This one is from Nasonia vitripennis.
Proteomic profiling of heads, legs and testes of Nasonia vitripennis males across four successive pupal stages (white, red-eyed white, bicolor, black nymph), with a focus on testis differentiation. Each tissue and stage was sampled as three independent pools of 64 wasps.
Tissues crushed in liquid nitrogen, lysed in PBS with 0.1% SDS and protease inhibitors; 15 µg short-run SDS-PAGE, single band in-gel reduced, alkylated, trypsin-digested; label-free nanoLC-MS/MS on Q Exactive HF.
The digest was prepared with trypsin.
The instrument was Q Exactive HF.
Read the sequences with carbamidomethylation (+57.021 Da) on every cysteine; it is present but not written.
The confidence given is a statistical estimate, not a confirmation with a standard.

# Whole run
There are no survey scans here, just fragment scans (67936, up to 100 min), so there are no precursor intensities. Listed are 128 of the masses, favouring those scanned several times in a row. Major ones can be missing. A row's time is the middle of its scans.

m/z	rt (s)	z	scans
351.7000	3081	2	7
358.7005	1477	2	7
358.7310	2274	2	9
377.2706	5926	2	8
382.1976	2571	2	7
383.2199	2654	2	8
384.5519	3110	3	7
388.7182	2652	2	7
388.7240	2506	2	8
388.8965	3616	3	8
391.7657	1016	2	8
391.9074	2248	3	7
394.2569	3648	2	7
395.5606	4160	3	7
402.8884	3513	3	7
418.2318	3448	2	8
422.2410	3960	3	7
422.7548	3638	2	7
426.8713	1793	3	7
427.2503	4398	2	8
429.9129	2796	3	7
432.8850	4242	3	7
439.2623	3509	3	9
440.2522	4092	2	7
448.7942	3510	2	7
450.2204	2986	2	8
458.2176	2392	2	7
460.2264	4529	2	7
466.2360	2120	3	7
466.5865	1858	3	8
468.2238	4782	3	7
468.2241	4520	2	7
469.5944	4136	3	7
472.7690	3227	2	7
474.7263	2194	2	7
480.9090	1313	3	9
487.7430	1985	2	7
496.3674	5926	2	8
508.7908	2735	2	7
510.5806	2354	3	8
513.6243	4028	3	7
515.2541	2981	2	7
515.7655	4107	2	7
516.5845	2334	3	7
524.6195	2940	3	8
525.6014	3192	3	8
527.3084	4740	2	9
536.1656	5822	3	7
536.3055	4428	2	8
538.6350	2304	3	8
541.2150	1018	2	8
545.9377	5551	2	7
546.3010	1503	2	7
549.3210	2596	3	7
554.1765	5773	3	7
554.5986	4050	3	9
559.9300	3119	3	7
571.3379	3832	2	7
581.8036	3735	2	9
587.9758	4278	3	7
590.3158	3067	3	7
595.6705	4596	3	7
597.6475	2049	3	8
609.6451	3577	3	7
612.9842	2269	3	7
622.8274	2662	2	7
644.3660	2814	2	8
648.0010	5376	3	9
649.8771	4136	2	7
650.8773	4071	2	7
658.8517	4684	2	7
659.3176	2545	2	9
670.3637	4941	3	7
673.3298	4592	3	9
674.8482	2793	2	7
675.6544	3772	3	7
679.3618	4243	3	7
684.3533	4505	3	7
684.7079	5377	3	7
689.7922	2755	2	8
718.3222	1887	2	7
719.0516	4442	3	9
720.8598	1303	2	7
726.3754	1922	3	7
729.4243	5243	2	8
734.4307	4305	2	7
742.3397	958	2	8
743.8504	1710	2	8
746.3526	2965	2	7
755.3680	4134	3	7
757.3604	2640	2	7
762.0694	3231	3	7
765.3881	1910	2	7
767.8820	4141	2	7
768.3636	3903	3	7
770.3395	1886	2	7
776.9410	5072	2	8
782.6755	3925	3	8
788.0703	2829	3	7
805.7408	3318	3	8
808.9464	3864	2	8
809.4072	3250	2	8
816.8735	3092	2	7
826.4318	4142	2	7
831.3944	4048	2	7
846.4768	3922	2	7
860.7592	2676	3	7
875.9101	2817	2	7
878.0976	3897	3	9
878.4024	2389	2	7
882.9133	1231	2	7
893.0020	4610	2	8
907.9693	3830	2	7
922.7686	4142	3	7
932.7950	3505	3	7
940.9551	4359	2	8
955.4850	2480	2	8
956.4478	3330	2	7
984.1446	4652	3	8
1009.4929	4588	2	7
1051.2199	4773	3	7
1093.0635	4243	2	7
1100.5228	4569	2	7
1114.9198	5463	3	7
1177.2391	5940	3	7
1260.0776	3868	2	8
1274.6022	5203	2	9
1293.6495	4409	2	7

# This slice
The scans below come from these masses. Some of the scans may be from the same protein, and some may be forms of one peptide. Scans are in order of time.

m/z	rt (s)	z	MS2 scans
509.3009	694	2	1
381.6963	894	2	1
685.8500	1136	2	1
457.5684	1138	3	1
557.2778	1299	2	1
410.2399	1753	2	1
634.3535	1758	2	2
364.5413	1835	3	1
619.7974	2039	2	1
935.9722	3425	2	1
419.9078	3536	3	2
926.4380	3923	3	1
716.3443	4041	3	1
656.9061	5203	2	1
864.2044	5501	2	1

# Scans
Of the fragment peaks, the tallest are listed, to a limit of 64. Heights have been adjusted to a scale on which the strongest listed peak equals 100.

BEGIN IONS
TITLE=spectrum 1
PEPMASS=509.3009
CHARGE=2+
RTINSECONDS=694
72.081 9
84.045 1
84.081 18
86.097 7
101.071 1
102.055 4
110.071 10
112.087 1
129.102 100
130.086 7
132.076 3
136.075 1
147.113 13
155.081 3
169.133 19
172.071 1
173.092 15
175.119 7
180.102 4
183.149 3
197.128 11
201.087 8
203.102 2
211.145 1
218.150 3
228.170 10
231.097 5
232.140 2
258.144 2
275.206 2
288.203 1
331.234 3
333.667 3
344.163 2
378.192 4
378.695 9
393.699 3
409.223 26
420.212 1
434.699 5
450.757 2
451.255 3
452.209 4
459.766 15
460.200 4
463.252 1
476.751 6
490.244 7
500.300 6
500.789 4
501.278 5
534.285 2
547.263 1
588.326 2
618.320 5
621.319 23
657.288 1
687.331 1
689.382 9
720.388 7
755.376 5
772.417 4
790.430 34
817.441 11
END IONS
Peak assignments: 147.113 [y(1)]; 218.150 [y(2)]; 331.234 [y(3)]; 689.382 [y(6)]; 790.430 [y(7)]; 459.766 [y(8)^2+]; 228.170 [b(2)]; 129.102 [y(1)-H2O]; 130.086 [y(1)-NH3]; 772.417 [y(7)-H2O]; 450.757 [y(8)-H2O^2+]; 451.255 [y(8)-NH3^2+]; 211.145 [b(2)-NH3]; 500.300 [parent-H2O^2+]; 500.789 [parent-NH3^2+]; 72.081 [Imm-V]; 84.045 [Imm-E-H2O]; 84.081 [Imm-K-NH3]; 86.097 [Imm-L/I]; 101.071 [Imm-Q]; 102.055 [Imm-E]
Suggested sequence: VKTTQELAK - 0.98
Source protein: Epimerase family protein SDR39U1 (A0A7M7QEL4)
Another precursor seems to contribute: AEPVSASTQK [z=2] - 201.087 [b(2)]; 463.252 [y(4)]; 534.285 [y(5)]; 621.319 [y(6)]; 720.388 [y(7)]; 817.441 [y(8)]

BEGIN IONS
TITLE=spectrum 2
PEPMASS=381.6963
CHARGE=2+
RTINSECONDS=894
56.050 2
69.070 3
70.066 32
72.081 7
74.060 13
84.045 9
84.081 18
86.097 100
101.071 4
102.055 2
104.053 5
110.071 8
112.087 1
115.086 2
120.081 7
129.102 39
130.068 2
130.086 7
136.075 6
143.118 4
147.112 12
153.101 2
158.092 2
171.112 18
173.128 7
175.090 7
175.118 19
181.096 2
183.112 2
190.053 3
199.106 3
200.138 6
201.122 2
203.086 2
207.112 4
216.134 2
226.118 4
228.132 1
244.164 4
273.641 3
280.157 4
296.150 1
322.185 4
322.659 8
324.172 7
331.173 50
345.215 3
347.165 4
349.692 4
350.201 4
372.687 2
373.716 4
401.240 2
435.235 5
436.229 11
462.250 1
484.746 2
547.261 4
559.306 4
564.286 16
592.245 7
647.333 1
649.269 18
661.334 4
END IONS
Peak assignments: no assignments
Suggested sequence: none found

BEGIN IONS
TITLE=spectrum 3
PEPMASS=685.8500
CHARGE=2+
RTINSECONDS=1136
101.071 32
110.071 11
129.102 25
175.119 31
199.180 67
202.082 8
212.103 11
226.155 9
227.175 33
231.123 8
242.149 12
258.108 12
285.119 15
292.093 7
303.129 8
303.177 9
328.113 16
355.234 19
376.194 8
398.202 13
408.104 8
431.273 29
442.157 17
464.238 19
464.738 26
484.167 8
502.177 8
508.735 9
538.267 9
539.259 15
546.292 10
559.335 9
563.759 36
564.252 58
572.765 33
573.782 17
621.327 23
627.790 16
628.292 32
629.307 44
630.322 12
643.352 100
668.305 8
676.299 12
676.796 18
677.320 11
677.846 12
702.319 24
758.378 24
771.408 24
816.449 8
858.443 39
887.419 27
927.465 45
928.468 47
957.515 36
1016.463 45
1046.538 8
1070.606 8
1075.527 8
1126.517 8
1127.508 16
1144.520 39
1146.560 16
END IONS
Peak assignments: 175.119 [y(1)]; 303.177 [y(2)]; 431.273 [y(3)]; 643.352 [y(5)]; 758.378 [y(6)]; 887.419 [y(7)]; 1016.463 [y(8)]; 508.735 [y(8)^2+]; 1144.520 [y(9)]; 572.765 [y(9)^2+]; 629.307 [y(10)^2+]; 227.175 [b(2)]; 355.234 [b(3)]; 1126.517 [y(9)-H2O]; 563.759 [y(9)-H2O^2+]; 564.252 [y(9)-NH3^2+]; 199.180 [a(2)]; 242.149 [int. LQ]; 258.108 [int. QE]; 328.113 [int. DPD]; 502.177 [int. QEED]; 101.071 [Imm-Q]
Suggested sequence: ILQEEDPDKQR - 0.99
Source protein: PAT complex subunit CCDC47 (100120546, A0A7M7HIU4)

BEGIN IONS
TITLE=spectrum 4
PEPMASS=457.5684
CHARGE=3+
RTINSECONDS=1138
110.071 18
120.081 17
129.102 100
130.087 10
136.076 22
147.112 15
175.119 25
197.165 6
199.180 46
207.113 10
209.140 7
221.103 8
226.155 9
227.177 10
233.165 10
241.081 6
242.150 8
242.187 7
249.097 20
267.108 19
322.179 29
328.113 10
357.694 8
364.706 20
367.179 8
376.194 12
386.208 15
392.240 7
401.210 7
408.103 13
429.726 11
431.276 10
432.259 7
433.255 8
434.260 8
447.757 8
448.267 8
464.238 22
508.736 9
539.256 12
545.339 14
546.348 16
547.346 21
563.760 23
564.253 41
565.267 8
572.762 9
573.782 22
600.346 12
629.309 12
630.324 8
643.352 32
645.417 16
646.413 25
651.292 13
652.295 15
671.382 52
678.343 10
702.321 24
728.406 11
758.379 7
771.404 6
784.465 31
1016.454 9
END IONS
Same neutral mass as scan 3, at another charge and at about the same time. The peaks in common include that scan's y(1), y(3), y(5), y(6), y(8), y(8)^2+, y(9)^2+ and y(10)^2+.
Peak assignments: 175.119 [y(1)]; 431.276 [y(3)]; 643.352 [y(5)]; 322.179 [y(5)^2+]; 758.379 [y(6)]; 1016.454 [y(8)]; 508.736 [y(8)^2+]; 572.762 [y(9)^2+]; 629.309 [y(10)^2+]; 227.177 [b(2)]; 563.760 [y(9)-H2O^2+]; 564.253 [y(9)-NH3^2+]; 199.180 [a(2)]; 328.113 [int. DPD]
Suggested sequence: ILQEEDPDKQR - 0.99
Source protein: PAT complex subunit CCDC47 (100120546, A0A7M7HIU4)

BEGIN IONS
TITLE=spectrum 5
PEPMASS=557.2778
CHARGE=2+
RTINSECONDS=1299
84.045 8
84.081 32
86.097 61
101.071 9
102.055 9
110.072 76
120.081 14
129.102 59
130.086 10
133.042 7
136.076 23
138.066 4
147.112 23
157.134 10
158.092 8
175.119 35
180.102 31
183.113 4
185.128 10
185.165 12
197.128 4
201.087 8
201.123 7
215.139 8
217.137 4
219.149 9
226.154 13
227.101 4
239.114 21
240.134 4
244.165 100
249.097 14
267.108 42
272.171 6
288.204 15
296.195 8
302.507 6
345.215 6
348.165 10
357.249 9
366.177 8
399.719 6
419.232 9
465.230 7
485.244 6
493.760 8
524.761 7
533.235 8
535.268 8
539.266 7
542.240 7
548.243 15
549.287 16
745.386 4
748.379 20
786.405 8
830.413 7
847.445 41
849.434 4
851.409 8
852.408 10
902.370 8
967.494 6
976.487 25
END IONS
Peak assignments: 175.119 [y(1)]; 288.204 [y(2)]; 535.268 [y(4)]; 748.379 [y(6)]; 847.445 [y(7)]; 976.487 [y(8)]; 267.108 [b(2)]; 366.177 [b(3)]; 158.092 [y(1)-NH3]; 830.413 [y(7)-NH3]; 249.097 [b(2)-H2O]; 348.165 [b(3)-H2O]; 239.114 [a(2)]; 84.045 [Imm-E-H2O]; 86.097 [Imm-L/I]; 102.055 [Imm-E]; 110.072 [Imm-H]; 133.042 [Imm-C(cam)]
Suggested sequence: HEVNVSCIR - 0.99
Source protein: Tudor domain-containing protein (A0A7M7QCB7)

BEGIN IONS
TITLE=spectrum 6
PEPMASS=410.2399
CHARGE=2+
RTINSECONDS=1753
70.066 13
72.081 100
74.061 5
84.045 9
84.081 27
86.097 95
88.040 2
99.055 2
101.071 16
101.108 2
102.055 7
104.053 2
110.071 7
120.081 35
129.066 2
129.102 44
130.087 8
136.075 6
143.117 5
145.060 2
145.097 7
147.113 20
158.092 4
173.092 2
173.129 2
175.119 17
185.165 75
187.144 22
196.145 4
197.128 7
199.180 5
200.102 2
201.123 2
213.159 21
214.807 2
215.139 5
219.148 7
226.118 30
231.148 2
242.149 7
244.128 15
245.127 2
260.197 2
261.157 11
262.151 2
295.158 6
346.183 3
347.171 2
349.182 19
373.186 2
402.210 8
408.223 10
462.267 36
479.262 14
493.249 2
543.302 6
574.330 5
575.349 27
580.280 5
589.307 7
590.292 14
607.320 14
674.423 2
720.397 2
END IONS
Peak assignments: 147.113 [y(1)]; 261.157 [y(2)]; 408.223 [y(3)]; 479.262 [y(4)]; 607.320 [y(5)]; 720.397 [y(6)]; 213.159 [b(2)]; 129.102 [y(1)-H2O]; 130.087 [y(1)-NH3]; 244.128 [y(2)-NH3]; 590.292 [y(5)-NH3]; 185.165 [a(2)]; 200.102 [int. QA]; 242.149 [int. LQ]; 347.171 [int. QAF]; 72.081 [Imm-V]; 84.045 [Imm-Q-NH3]; 84.081 [Imm-K-NH3]; 86.097 [Imm-L/I]; 101.071 [Imm-Q]; 101.108 [Imm-K]; 120.081 [Imm-F]
Suggested sequence: VLQAFNK - 0.99
Source protein: PAT complex subunit CCDC47 (100120546, A0A7M7HIU4)

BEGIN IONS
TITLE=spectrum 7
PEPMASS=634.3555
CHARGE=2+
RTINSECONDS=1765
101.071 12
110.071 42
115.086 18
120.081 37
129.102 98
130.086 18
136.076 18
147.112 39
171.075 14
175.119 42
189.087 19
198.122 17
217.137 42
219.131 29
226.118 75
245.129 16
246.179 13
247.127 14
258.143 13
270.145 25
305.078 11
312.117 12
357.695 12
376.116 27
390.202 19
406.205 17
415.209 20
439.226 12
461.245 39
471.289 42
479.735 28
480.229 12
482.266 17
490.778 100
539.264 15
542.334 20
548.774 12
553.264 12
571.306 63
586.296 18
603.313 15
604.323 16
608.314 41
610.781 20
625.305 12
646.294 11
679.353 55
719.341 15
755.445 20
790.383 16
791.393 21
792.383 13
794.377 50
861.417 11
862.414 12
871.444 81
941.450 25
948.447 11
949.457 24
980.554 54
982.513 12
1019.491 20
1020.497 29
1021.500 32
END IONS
Peak assignments: 147.112 [y(1)]; 471.289 [y(4)]; 542.334 [y(5)]; 755.445 [y(7)]; 980.554 [y(9)]; 490.778 [y(9)^2+]; 189.087 [b(2)]; 129.102 [y(1)-H2O]; 130.086 [y(1)-NH3]; 258.143 [y(2)-NH3]; 482.266 [y(9)-NH3^2+]; 171.075 [b(2)-H2O]; 270.145 [b(3)-H2O]; 439.226 [int. VPQN]; 101.071 [Imm-Q]
Suggested sequence: TSVPQNVAPVQK - 0.99
Source protein: Tudor domain-containing protein (A0A7M7QCB7)

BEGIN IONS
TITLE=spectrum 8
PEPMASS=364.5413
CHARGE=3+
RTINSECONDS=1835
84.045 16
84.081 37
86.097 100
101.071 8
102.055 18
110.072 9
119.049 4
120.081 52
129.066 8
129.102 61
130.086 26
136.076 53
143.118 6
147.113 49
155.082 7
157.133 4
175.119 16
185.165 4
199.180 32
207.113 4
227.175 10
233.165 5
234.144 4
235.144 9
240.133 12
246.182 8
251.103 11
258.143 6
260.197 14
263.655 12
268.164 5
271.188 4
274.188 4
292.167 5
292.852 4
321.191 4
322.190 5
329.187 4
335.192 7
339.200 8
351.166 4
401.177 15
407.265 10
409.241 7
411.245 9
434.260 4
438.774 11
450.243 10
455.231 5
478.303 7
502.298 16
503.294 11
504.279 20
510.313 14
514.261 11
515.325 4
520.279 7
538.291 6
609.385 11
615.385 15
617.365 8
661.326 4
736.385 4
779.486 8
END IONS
Peak assignments: 147.113 [y(1)]; 260.197 [y(2)]; 407.265 [y(3)]; 478.303 [y(4)]; 736.385 [y(6)]; 129.102 [y(1)-H2O]; 130.086 [y(1)-NH3]; 240.133 [b(2)-NH3]; 120.081 [b(2)-H2O^2+]; 339.200 [b(3)-NH3]; 101.071 [a(1)]; 84.045 [Imm-E-H2O]; 84.081 [Imm-K-NH3]; 86.097 [Imm-L/I]; 102.055 [Imm-E]
Suggested sequence: QKVEEAFLK - 0.99
Source protein: PAT complex subunit CCDC47 (100120546, A0A7M7HIU4)

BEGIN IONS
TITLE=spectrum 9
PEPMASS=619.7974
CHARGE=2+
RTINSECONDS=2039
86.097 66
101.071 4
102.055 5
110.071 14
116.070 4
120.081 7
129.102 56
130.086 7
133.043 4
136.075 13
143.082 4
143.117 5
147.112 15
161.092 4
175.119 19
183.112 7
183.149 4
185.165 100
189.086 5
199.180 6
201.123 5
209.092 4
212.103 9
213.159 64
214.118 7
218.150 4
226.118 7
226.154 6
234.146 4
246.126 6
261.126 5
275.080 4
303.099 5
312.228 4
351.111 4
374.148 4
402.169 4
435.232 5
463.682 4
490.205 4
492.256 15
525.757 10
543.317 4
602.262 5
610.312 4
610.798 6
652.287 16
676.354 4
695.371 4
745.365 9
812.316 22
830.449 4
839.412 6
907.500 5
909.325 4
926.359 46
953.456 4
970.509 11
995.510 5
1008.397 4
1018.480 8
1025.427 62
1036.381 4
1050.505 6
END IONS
Peak assignments: 175.119 [y(1)]; 435.232 [y(3)]; 492.256 [y(4)]; 652.287 [y(5)]; 812.316 [y(6)]; 926.359 [y(7)]; 463.682 [y(7)^2+]; 1025.427 [y(8)]; 213.159 [b(2)]; 312.228 [b(3)]; 909.325 [y(7)-NH3]; 1008.397 [y(8)-NH3]; 185.165 [a(2)]; 214.118 [int. VN]; 275.080 [int. NC]; 374.148 [int. VNC]; 86.097 [Imm-L/I]; 133.043 [Imm-C(cam)]; 136.075 [Imm-Y]
Suggested sequence: VIVNCCGPYR via the M+1 peak - 0.90
Source protein: Saccharopine dehydrogenase NADP binding domain-containing protein (A0A7M7J262)
Another precursor seems to contribute: STPNYATLDEK [z=2] - 147.112 [y(1)]; 189.086 [b(2)]; 676.354 [y(6)]; 839.412 [y(7)]; 953.456 [y(8)]; 1050.505 [y(9)]

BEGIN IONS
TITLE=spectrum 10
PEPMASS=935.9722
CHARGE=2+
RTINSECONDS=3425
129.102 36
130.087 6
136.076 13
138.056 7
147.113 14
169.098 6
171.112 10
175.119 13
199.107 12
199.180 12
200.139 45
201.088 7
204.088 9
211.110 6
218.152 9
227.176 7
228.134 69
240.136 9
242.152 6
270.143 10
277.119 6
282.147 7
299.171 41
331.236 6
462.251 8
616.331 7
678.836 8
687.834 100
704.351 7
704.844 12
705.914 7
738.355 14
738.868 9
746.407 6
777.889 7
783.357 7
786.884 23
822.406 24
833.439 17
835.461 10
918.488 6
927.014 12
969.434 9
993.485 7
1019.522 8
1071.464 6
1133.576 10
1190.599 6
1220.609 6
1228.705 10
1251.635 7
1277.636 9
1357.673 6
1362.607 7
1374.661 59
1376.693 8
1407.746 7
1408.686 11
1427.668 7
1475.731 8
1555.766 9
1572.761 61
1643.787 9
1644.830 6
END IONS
Peak assignments: 147.113 [y(1)]; 218.152 [y(2)]; 331.236 [y(3)]; 746.407 [y(7)]; 833.439 [y(8)]; 1019.522 [y(9)]; 1133.576 [y(10)]; 1220.609 [y(11)]; 1277.636 [y(12)]; 1374.661 [y(13)]; 687.834 [y(13)^2+]; 1475.731 [y(14)]; 738.355 [y(14)^2+]; 1572.761 [y(15)]; 786.884 [y(15)^2+]; 1643.787 [y(16)]; 822.406 [y(16)^2+]; 228.134 [b(2)]; 299.171 [b(3)]; 129.102 [y(1)-H2O]; 130.087 [y(1)-NH3]; 678.836 [y(13)-H2O^2+]; 1555.766 [y(15)-NH3]; 777.889 [y(15)-H2O^2+]; 211.110 [b(2)-NH3]; 282.147 [b(3)-NH3]; 200.139 [a(2)]; 169.098 [int. AP]; 171.112 [int. PT-CO]; 199.107 [int. PT]; 201.088 [int. AE]; 270.143 [int. APT]
Suggested sequence: NIAPTPGSNWSNTAELAK - 0.99
Source protein: Tudor domain-containing protein (A0A7M7QCB7)

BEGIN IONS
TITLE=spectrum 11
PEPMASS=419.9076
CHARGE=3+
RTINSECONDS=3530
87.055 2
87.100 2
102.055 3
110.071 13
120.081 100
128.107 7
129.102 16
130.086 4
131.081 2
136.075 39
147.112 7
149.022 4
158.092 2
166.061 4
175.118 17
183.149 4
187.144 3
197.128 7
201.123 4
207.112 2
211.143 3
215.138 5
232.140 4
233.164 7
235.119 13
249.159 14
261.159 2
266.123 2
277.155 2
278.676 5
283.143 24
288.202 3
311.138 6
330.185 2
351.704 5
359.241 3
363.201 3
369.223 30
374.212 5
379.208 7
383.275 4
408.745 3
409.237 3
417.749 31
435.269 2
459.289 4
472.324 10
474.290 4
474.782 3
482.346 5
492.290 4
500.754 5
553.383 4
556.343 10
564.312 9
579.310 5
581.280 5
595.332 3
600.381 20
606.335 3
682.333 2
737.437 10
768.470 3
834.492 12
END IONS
Peak assignments: 175.118 [y(1)]; 288.202 [y(2)]; 359.241 [y(3)]; 472.324 [y(4)]; 600.381 [y(5)]; 737.437 [y(6)]; 369.223 [y(6)^2+]; 834.492 [y(7)]; 417.749 [y(7)^2+]; 474.290 [y(8)^2+]; 311.138 [b(2)]; 158.092 [y(1)-NH3]; 409.237 [y(7)-NH3^2+]; 283.143 [a(2)]; 183.149 [int. LP-CO]; 211.143 [int. LP]; 235.119 [int. PH]; 249.159 [int. YL-CO]; 266.123 [int. HQ]; 277.155 [int. YL]; 110.071 [Imm-H]; 120.081 [Imm-F]; 136.075 [Imm-Y]
Suggested sequence: FYLPHQLAIR - 0.99
Source protein: Tudor domain-containing protein (A0A7M7QCB7)
Another precursor seems to contribute: RILVATNLFGR [z=3] - 232.140 [y(2)]; 379.208 [y(3)]; 383.275 [b(3)]; 482.346 [b(4)]; 492.290 [y(4)]; 553.383 [b(5)]; 606.335 [y(5)]; 768.470 [b(7)]

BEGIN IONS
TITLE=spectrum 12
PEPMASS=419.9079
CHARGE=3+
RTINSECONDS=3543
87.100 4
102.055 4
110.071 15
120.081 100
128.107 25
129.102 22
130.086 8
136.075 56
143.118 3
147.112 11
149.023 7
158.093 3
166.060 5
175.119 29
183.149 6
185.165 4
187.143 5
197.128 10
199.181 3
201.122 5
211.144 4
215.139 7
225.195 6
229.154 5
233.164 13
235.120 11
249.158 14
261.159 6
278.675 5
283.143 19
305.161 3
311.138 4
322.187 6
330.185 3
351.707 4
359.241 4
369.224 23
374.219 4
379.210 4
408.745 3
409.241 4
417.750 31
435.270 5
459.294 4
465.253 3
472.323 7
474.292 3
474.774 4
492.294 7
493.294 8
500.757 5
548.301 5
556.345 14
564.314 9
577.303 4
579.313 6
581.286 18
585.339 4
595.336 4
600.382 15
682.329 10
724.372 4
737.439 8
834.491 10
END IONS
Same precursor as scan 11 and at about the same time. The peaks in common include scan 11's y(3), y(4), y(5), y(6), y(6)^2+, y(7), y(7)^2+ and y(8)^2+.
Peak assignments: 175.119 [y(1)]; 359.241 [y(3)]; 472.323 [y(4)]; 600.382 [y(5)]; 737.439 [y(6)]; 369.224 [y(6)^2+]; 834.491 [y(7)]; 417.750 [y(7)^2+]; 474.292 [y(8)^2+]; 311.138 [b(2)]; 158.093 [y(1)-NH3]; 409.241 [y(7)-NH3^2+]; 283.143 [a(2)]; 183.149 [int. LP-CO]; 211.144 [int. LP]; 235.120 [int. PH]; 379.210 [int. HQL]; 110.071 [Imm-H]; 120.081 [Imm-F]; 136.075 [Imm-Y]
Suggested sequence: FYLPHQLAIR - 0.99
Source protein: Tudor domain-containing protein (A0A7M7QCB7)

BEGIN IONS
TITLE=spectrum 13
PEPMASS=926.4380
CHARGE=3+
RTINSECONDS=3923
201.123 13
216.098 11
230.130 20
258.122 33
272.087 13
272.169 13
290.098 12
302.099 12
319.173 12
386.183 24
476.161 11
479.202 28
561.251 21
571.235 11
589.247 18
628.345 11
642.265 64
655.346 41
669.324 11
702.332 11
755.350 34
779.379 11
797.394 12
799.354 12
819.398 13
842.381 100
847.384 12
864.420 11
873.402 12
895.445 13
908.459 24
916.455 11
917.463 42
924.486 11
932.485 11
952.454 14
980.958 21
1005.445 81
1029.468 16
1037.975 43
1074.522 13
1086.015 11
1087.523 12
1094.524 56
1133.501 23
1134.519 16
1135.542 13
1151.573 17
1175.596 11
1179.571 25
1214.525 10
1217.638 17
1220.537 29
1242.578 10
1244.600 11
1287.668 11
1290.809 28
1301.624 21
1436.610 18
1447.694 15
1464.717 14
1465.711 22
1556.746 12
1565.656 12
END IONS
Peak assignments: 319.173 [y(3)]; 479.202 [y(4)]; 642.265 [y(5)]; 755.350 [y(6)]; 842.381 [y(7)]; 1005.445 [y(8)]; 1133.501 [y(9)]; 1220.537 [y(10)]; 1436.610 [y(12)]; 1565.656 [y(13)]; 847.384 [y(14)^2+]; 952.454 [y(16)^2+]; 980.958 [y(17)^2+]; 1037.975 [y(18)^2+]; 1094.524 [y(19)^2+]; 1179.571 [y(21)^2+]; 1301.624 [y(23)^2+]; 290.098 [b(3)]; 476.161 [b(5)]; 589.247 [b(6)]; 702.332 [b(7)]; 873.402 [b(9)]; 1556.746 [b(15)]; 1029.468 [y(18)-NH3^2+]; 1086.015 [y(19)-NH3^2+]; 272.087 [b(3)-H2O]; 571.235 [b(6)-H2O]; 799.354 [b(8)-NH3]; 561.251 [a(6)]; 201.123 [int. SI]; 216.098 [int. SQ]; 302.099 [int. DEG]
Suggested sequence: SSDEGILNGPIKESESQYSIYCSGR via the M+1 peak - 0.99
Source protein: PAT complex subunit CCDC47 (100120546, A0A7M7HIU4)

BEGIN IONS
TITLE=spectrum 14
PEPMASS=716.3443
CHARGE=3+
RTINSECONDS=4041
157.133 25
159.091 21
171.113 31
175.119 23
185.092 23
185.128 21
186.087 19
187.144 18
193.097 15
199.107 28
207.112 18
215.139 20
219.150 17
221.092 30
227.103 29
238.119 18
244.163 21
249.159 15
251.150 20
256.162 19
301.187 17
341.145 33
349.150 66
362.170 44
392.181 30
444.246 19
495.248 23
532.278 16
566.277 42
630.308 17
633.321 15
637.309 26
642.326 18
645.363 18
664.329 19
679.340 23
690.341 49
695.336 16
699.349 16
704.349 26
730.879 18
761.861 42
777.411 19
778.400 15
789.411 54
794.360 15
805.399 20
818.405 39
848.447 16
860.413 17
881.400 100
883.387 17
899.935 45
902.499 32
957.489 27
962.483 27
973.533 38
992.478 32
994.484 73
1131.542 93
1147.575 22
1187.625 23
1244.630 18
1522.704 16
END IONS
Peak assignments: 244.163 [y(2)]; 301.187 [y(3)]; 679.340 [y(6)]; 794.360 [y(7)]; 881.400 [y(8)]; 994.484 [y(9)]; 1131.542 [y(10)]; 566.277 [y(10)^2+]; 1244.630 [y(11)]; 704.349 [y(12)^2+]; 1522.704 [y(13)]; 761.861 [y(13)^2+]; 818.405 [y(14)^2+]; 899.935 [y(15)^2+]; 992.478 [y(17)^2+]; 221.092 [b(2)]; 349.150 [b(3)]; 695.336 [y(12)-H2O^2+]; 193.097 [a(2)]; 186.087 [int. GQ]; 251.150 [int. IH]; 392.181 [int. YID]
Suggested sequence: YGQYIDYIHISDQYSGPK - 0.99
Source protein: PAT complex subunit CCDC47 (100120546, A0A7M7HIU4)

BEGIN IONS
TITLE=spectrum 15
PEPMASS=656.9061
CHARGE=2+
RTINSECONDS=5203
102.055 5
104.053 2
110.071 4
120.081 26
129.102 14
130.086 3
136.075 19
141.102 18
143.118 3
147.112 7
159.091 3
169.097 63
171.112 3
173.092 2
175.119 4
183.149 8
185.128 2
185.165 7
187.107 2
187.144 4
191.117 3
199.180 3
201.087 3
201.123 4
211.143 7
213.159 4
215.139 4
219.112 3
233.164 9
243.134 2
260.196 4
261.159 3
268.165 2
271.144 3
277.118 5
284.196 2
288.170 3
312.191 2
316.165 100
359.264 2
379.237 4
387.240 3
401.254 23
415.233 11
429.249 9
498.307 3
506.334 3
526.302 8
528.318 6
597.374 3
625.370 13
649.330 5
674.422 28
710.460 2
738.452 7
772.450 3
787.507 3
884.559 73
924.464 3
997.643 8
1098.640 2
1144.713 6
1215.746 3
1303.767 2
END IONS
Peak assignments: 147.112 [y(1)]; 260.196 [y(2)]; 359.264 [y(3)]; 506.334 [y(4)]; 674.422 [y(6)]; 787.507 [y(7)]; 884.559 [y(8)]; 997.643 [y(9)]; 1144.713 [y(10)]; 1215.746 [y(11)]; 169.097 [b(2)]; 316.165 [b(3)]; 429.249 [b(4)]; 526.302 [b(5)]; 129.102 [y(1)-H2O]; 130.086 [y(1)-NH3]; 141.102 [a(2)]; 288.170 [a(3)]; 401.254 [a(4)]; 498.307 [a(5)]; 183.149 [int. IP-CO]; 185.165 [int. VL-CO]; 191.117 [int. AF-CO]; 211.143 [int. IP]; 213.159 [int. VL]; 219.112 [int. AF]; 233.164 [int. FI-CO]; 261.159 [int. FI]; 415.233 [int. PAFV]; 528.318 [int. PAFVL]; 625.370 [int. PLPAFV]; 120.081 [Imm-F]
Suggested sequence: PAFIPLPAFVLK - 0.99
Source protein: Epimerase family protein SDR39U1 (A0A7M7QEL4)

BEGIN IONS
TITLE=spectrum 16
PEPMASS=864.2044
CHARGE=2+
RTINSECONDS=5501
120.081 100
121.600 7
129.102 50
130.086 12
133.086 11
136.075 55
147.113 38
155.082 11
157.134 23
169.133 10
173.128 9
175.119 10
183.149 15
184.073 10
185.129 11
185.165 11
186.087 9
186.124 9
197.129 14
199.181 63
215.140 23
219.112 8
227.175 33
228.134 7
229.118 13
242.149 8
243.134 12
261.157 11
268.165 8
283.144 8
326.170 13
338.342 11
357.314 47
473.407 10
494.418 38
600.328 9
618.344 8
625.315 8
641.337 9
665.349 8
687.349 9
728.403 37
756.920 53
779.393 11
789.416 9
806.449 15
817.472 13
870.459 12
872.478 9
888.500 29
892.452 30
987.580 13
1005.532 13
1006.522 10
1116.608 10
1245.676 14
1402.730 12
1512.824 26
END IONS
Peak assignments: no assignments
Suggested sequence: no reliable match

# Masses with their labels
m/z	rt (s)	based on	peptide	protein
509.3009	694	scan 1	VKTTQELAK	Epimerase family protein SDR39U1 (A0A7M7QEL4)
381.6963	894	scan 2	unlabelled	-
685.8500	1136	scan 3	ILQEEDPDKQR	PAT complex subunit CCDC47 (A0A7M7HIU4)
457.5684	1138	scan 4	ILQEEDPDKQR	PAT complex subunit CCDC47 (A0A7M7HIU4)
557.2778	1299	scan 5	HEVNVSCIR	Tudor domain-containing protein (A0A7M7QCB7)
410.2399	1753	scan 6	VLQAFNK	PAT complex subunit CCDC47 (A0A7M7HIU4)
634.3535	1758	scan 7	TSVPQNVAPVQK	Tudor domain-containing protein (A0A7M7QCB7)
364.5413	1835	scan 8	QKVEEAFLK	PAT complex subunit CCDC47 (A0A7M7HIU4)
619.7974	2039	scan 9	VIVNCCGPYR via the M+1 peak	Saccharopine dehydrogenase NADP binding domain-containing protein (A0A7M7J262)
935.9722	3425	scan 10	NIAPTPGSNWSNTAELAK	Tudor domain-containing protein (A0A7M7QCB7)
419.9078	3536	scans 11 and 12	FYLPHQLAIR	Tudor domain-containing protein (A0A7M7QCB7)
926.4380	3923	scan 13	SSDEGILNGPIKESESQYSIYCSGR via the M+1 peak	PAT complex subunit CCDC47 (A0A7M7HIU4)
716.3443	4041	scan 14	YGQYIDYIHISDQYSGPK	PAT complex subunit CCDC47 (A0A7M7HIU4)
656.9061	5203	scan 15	PAFIPLPAFVLK	Epimerase family protein SDR39U1 (A0A7M7QEL4)
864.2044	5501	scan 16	unlabelled	-

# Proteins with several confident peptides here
- Scans 1 and 15: 2 peptides of Epimerase family protein SDR39U1 (A0A7M7QEL4). These scans cover residues 87-95 and 240-251 of its 301 residues.
- Scans 3, 4, 6, 8, 13 and 14: 5 peptides of PAT complex subunit CCDC47 (100120546, A0A7M7HIU4). These scans cover residues 179-203, 307-331, 401-409 and 434-444 of its 470 residues.
- Scans 5, 7, 10, 11 and 12: 4 peptides of Tudor domain-containing protein (A0A7M7QCB7). These scans cover residues 229-240, 1276-1293, 1550-1558 and 1647-1656 of its 2431 residues.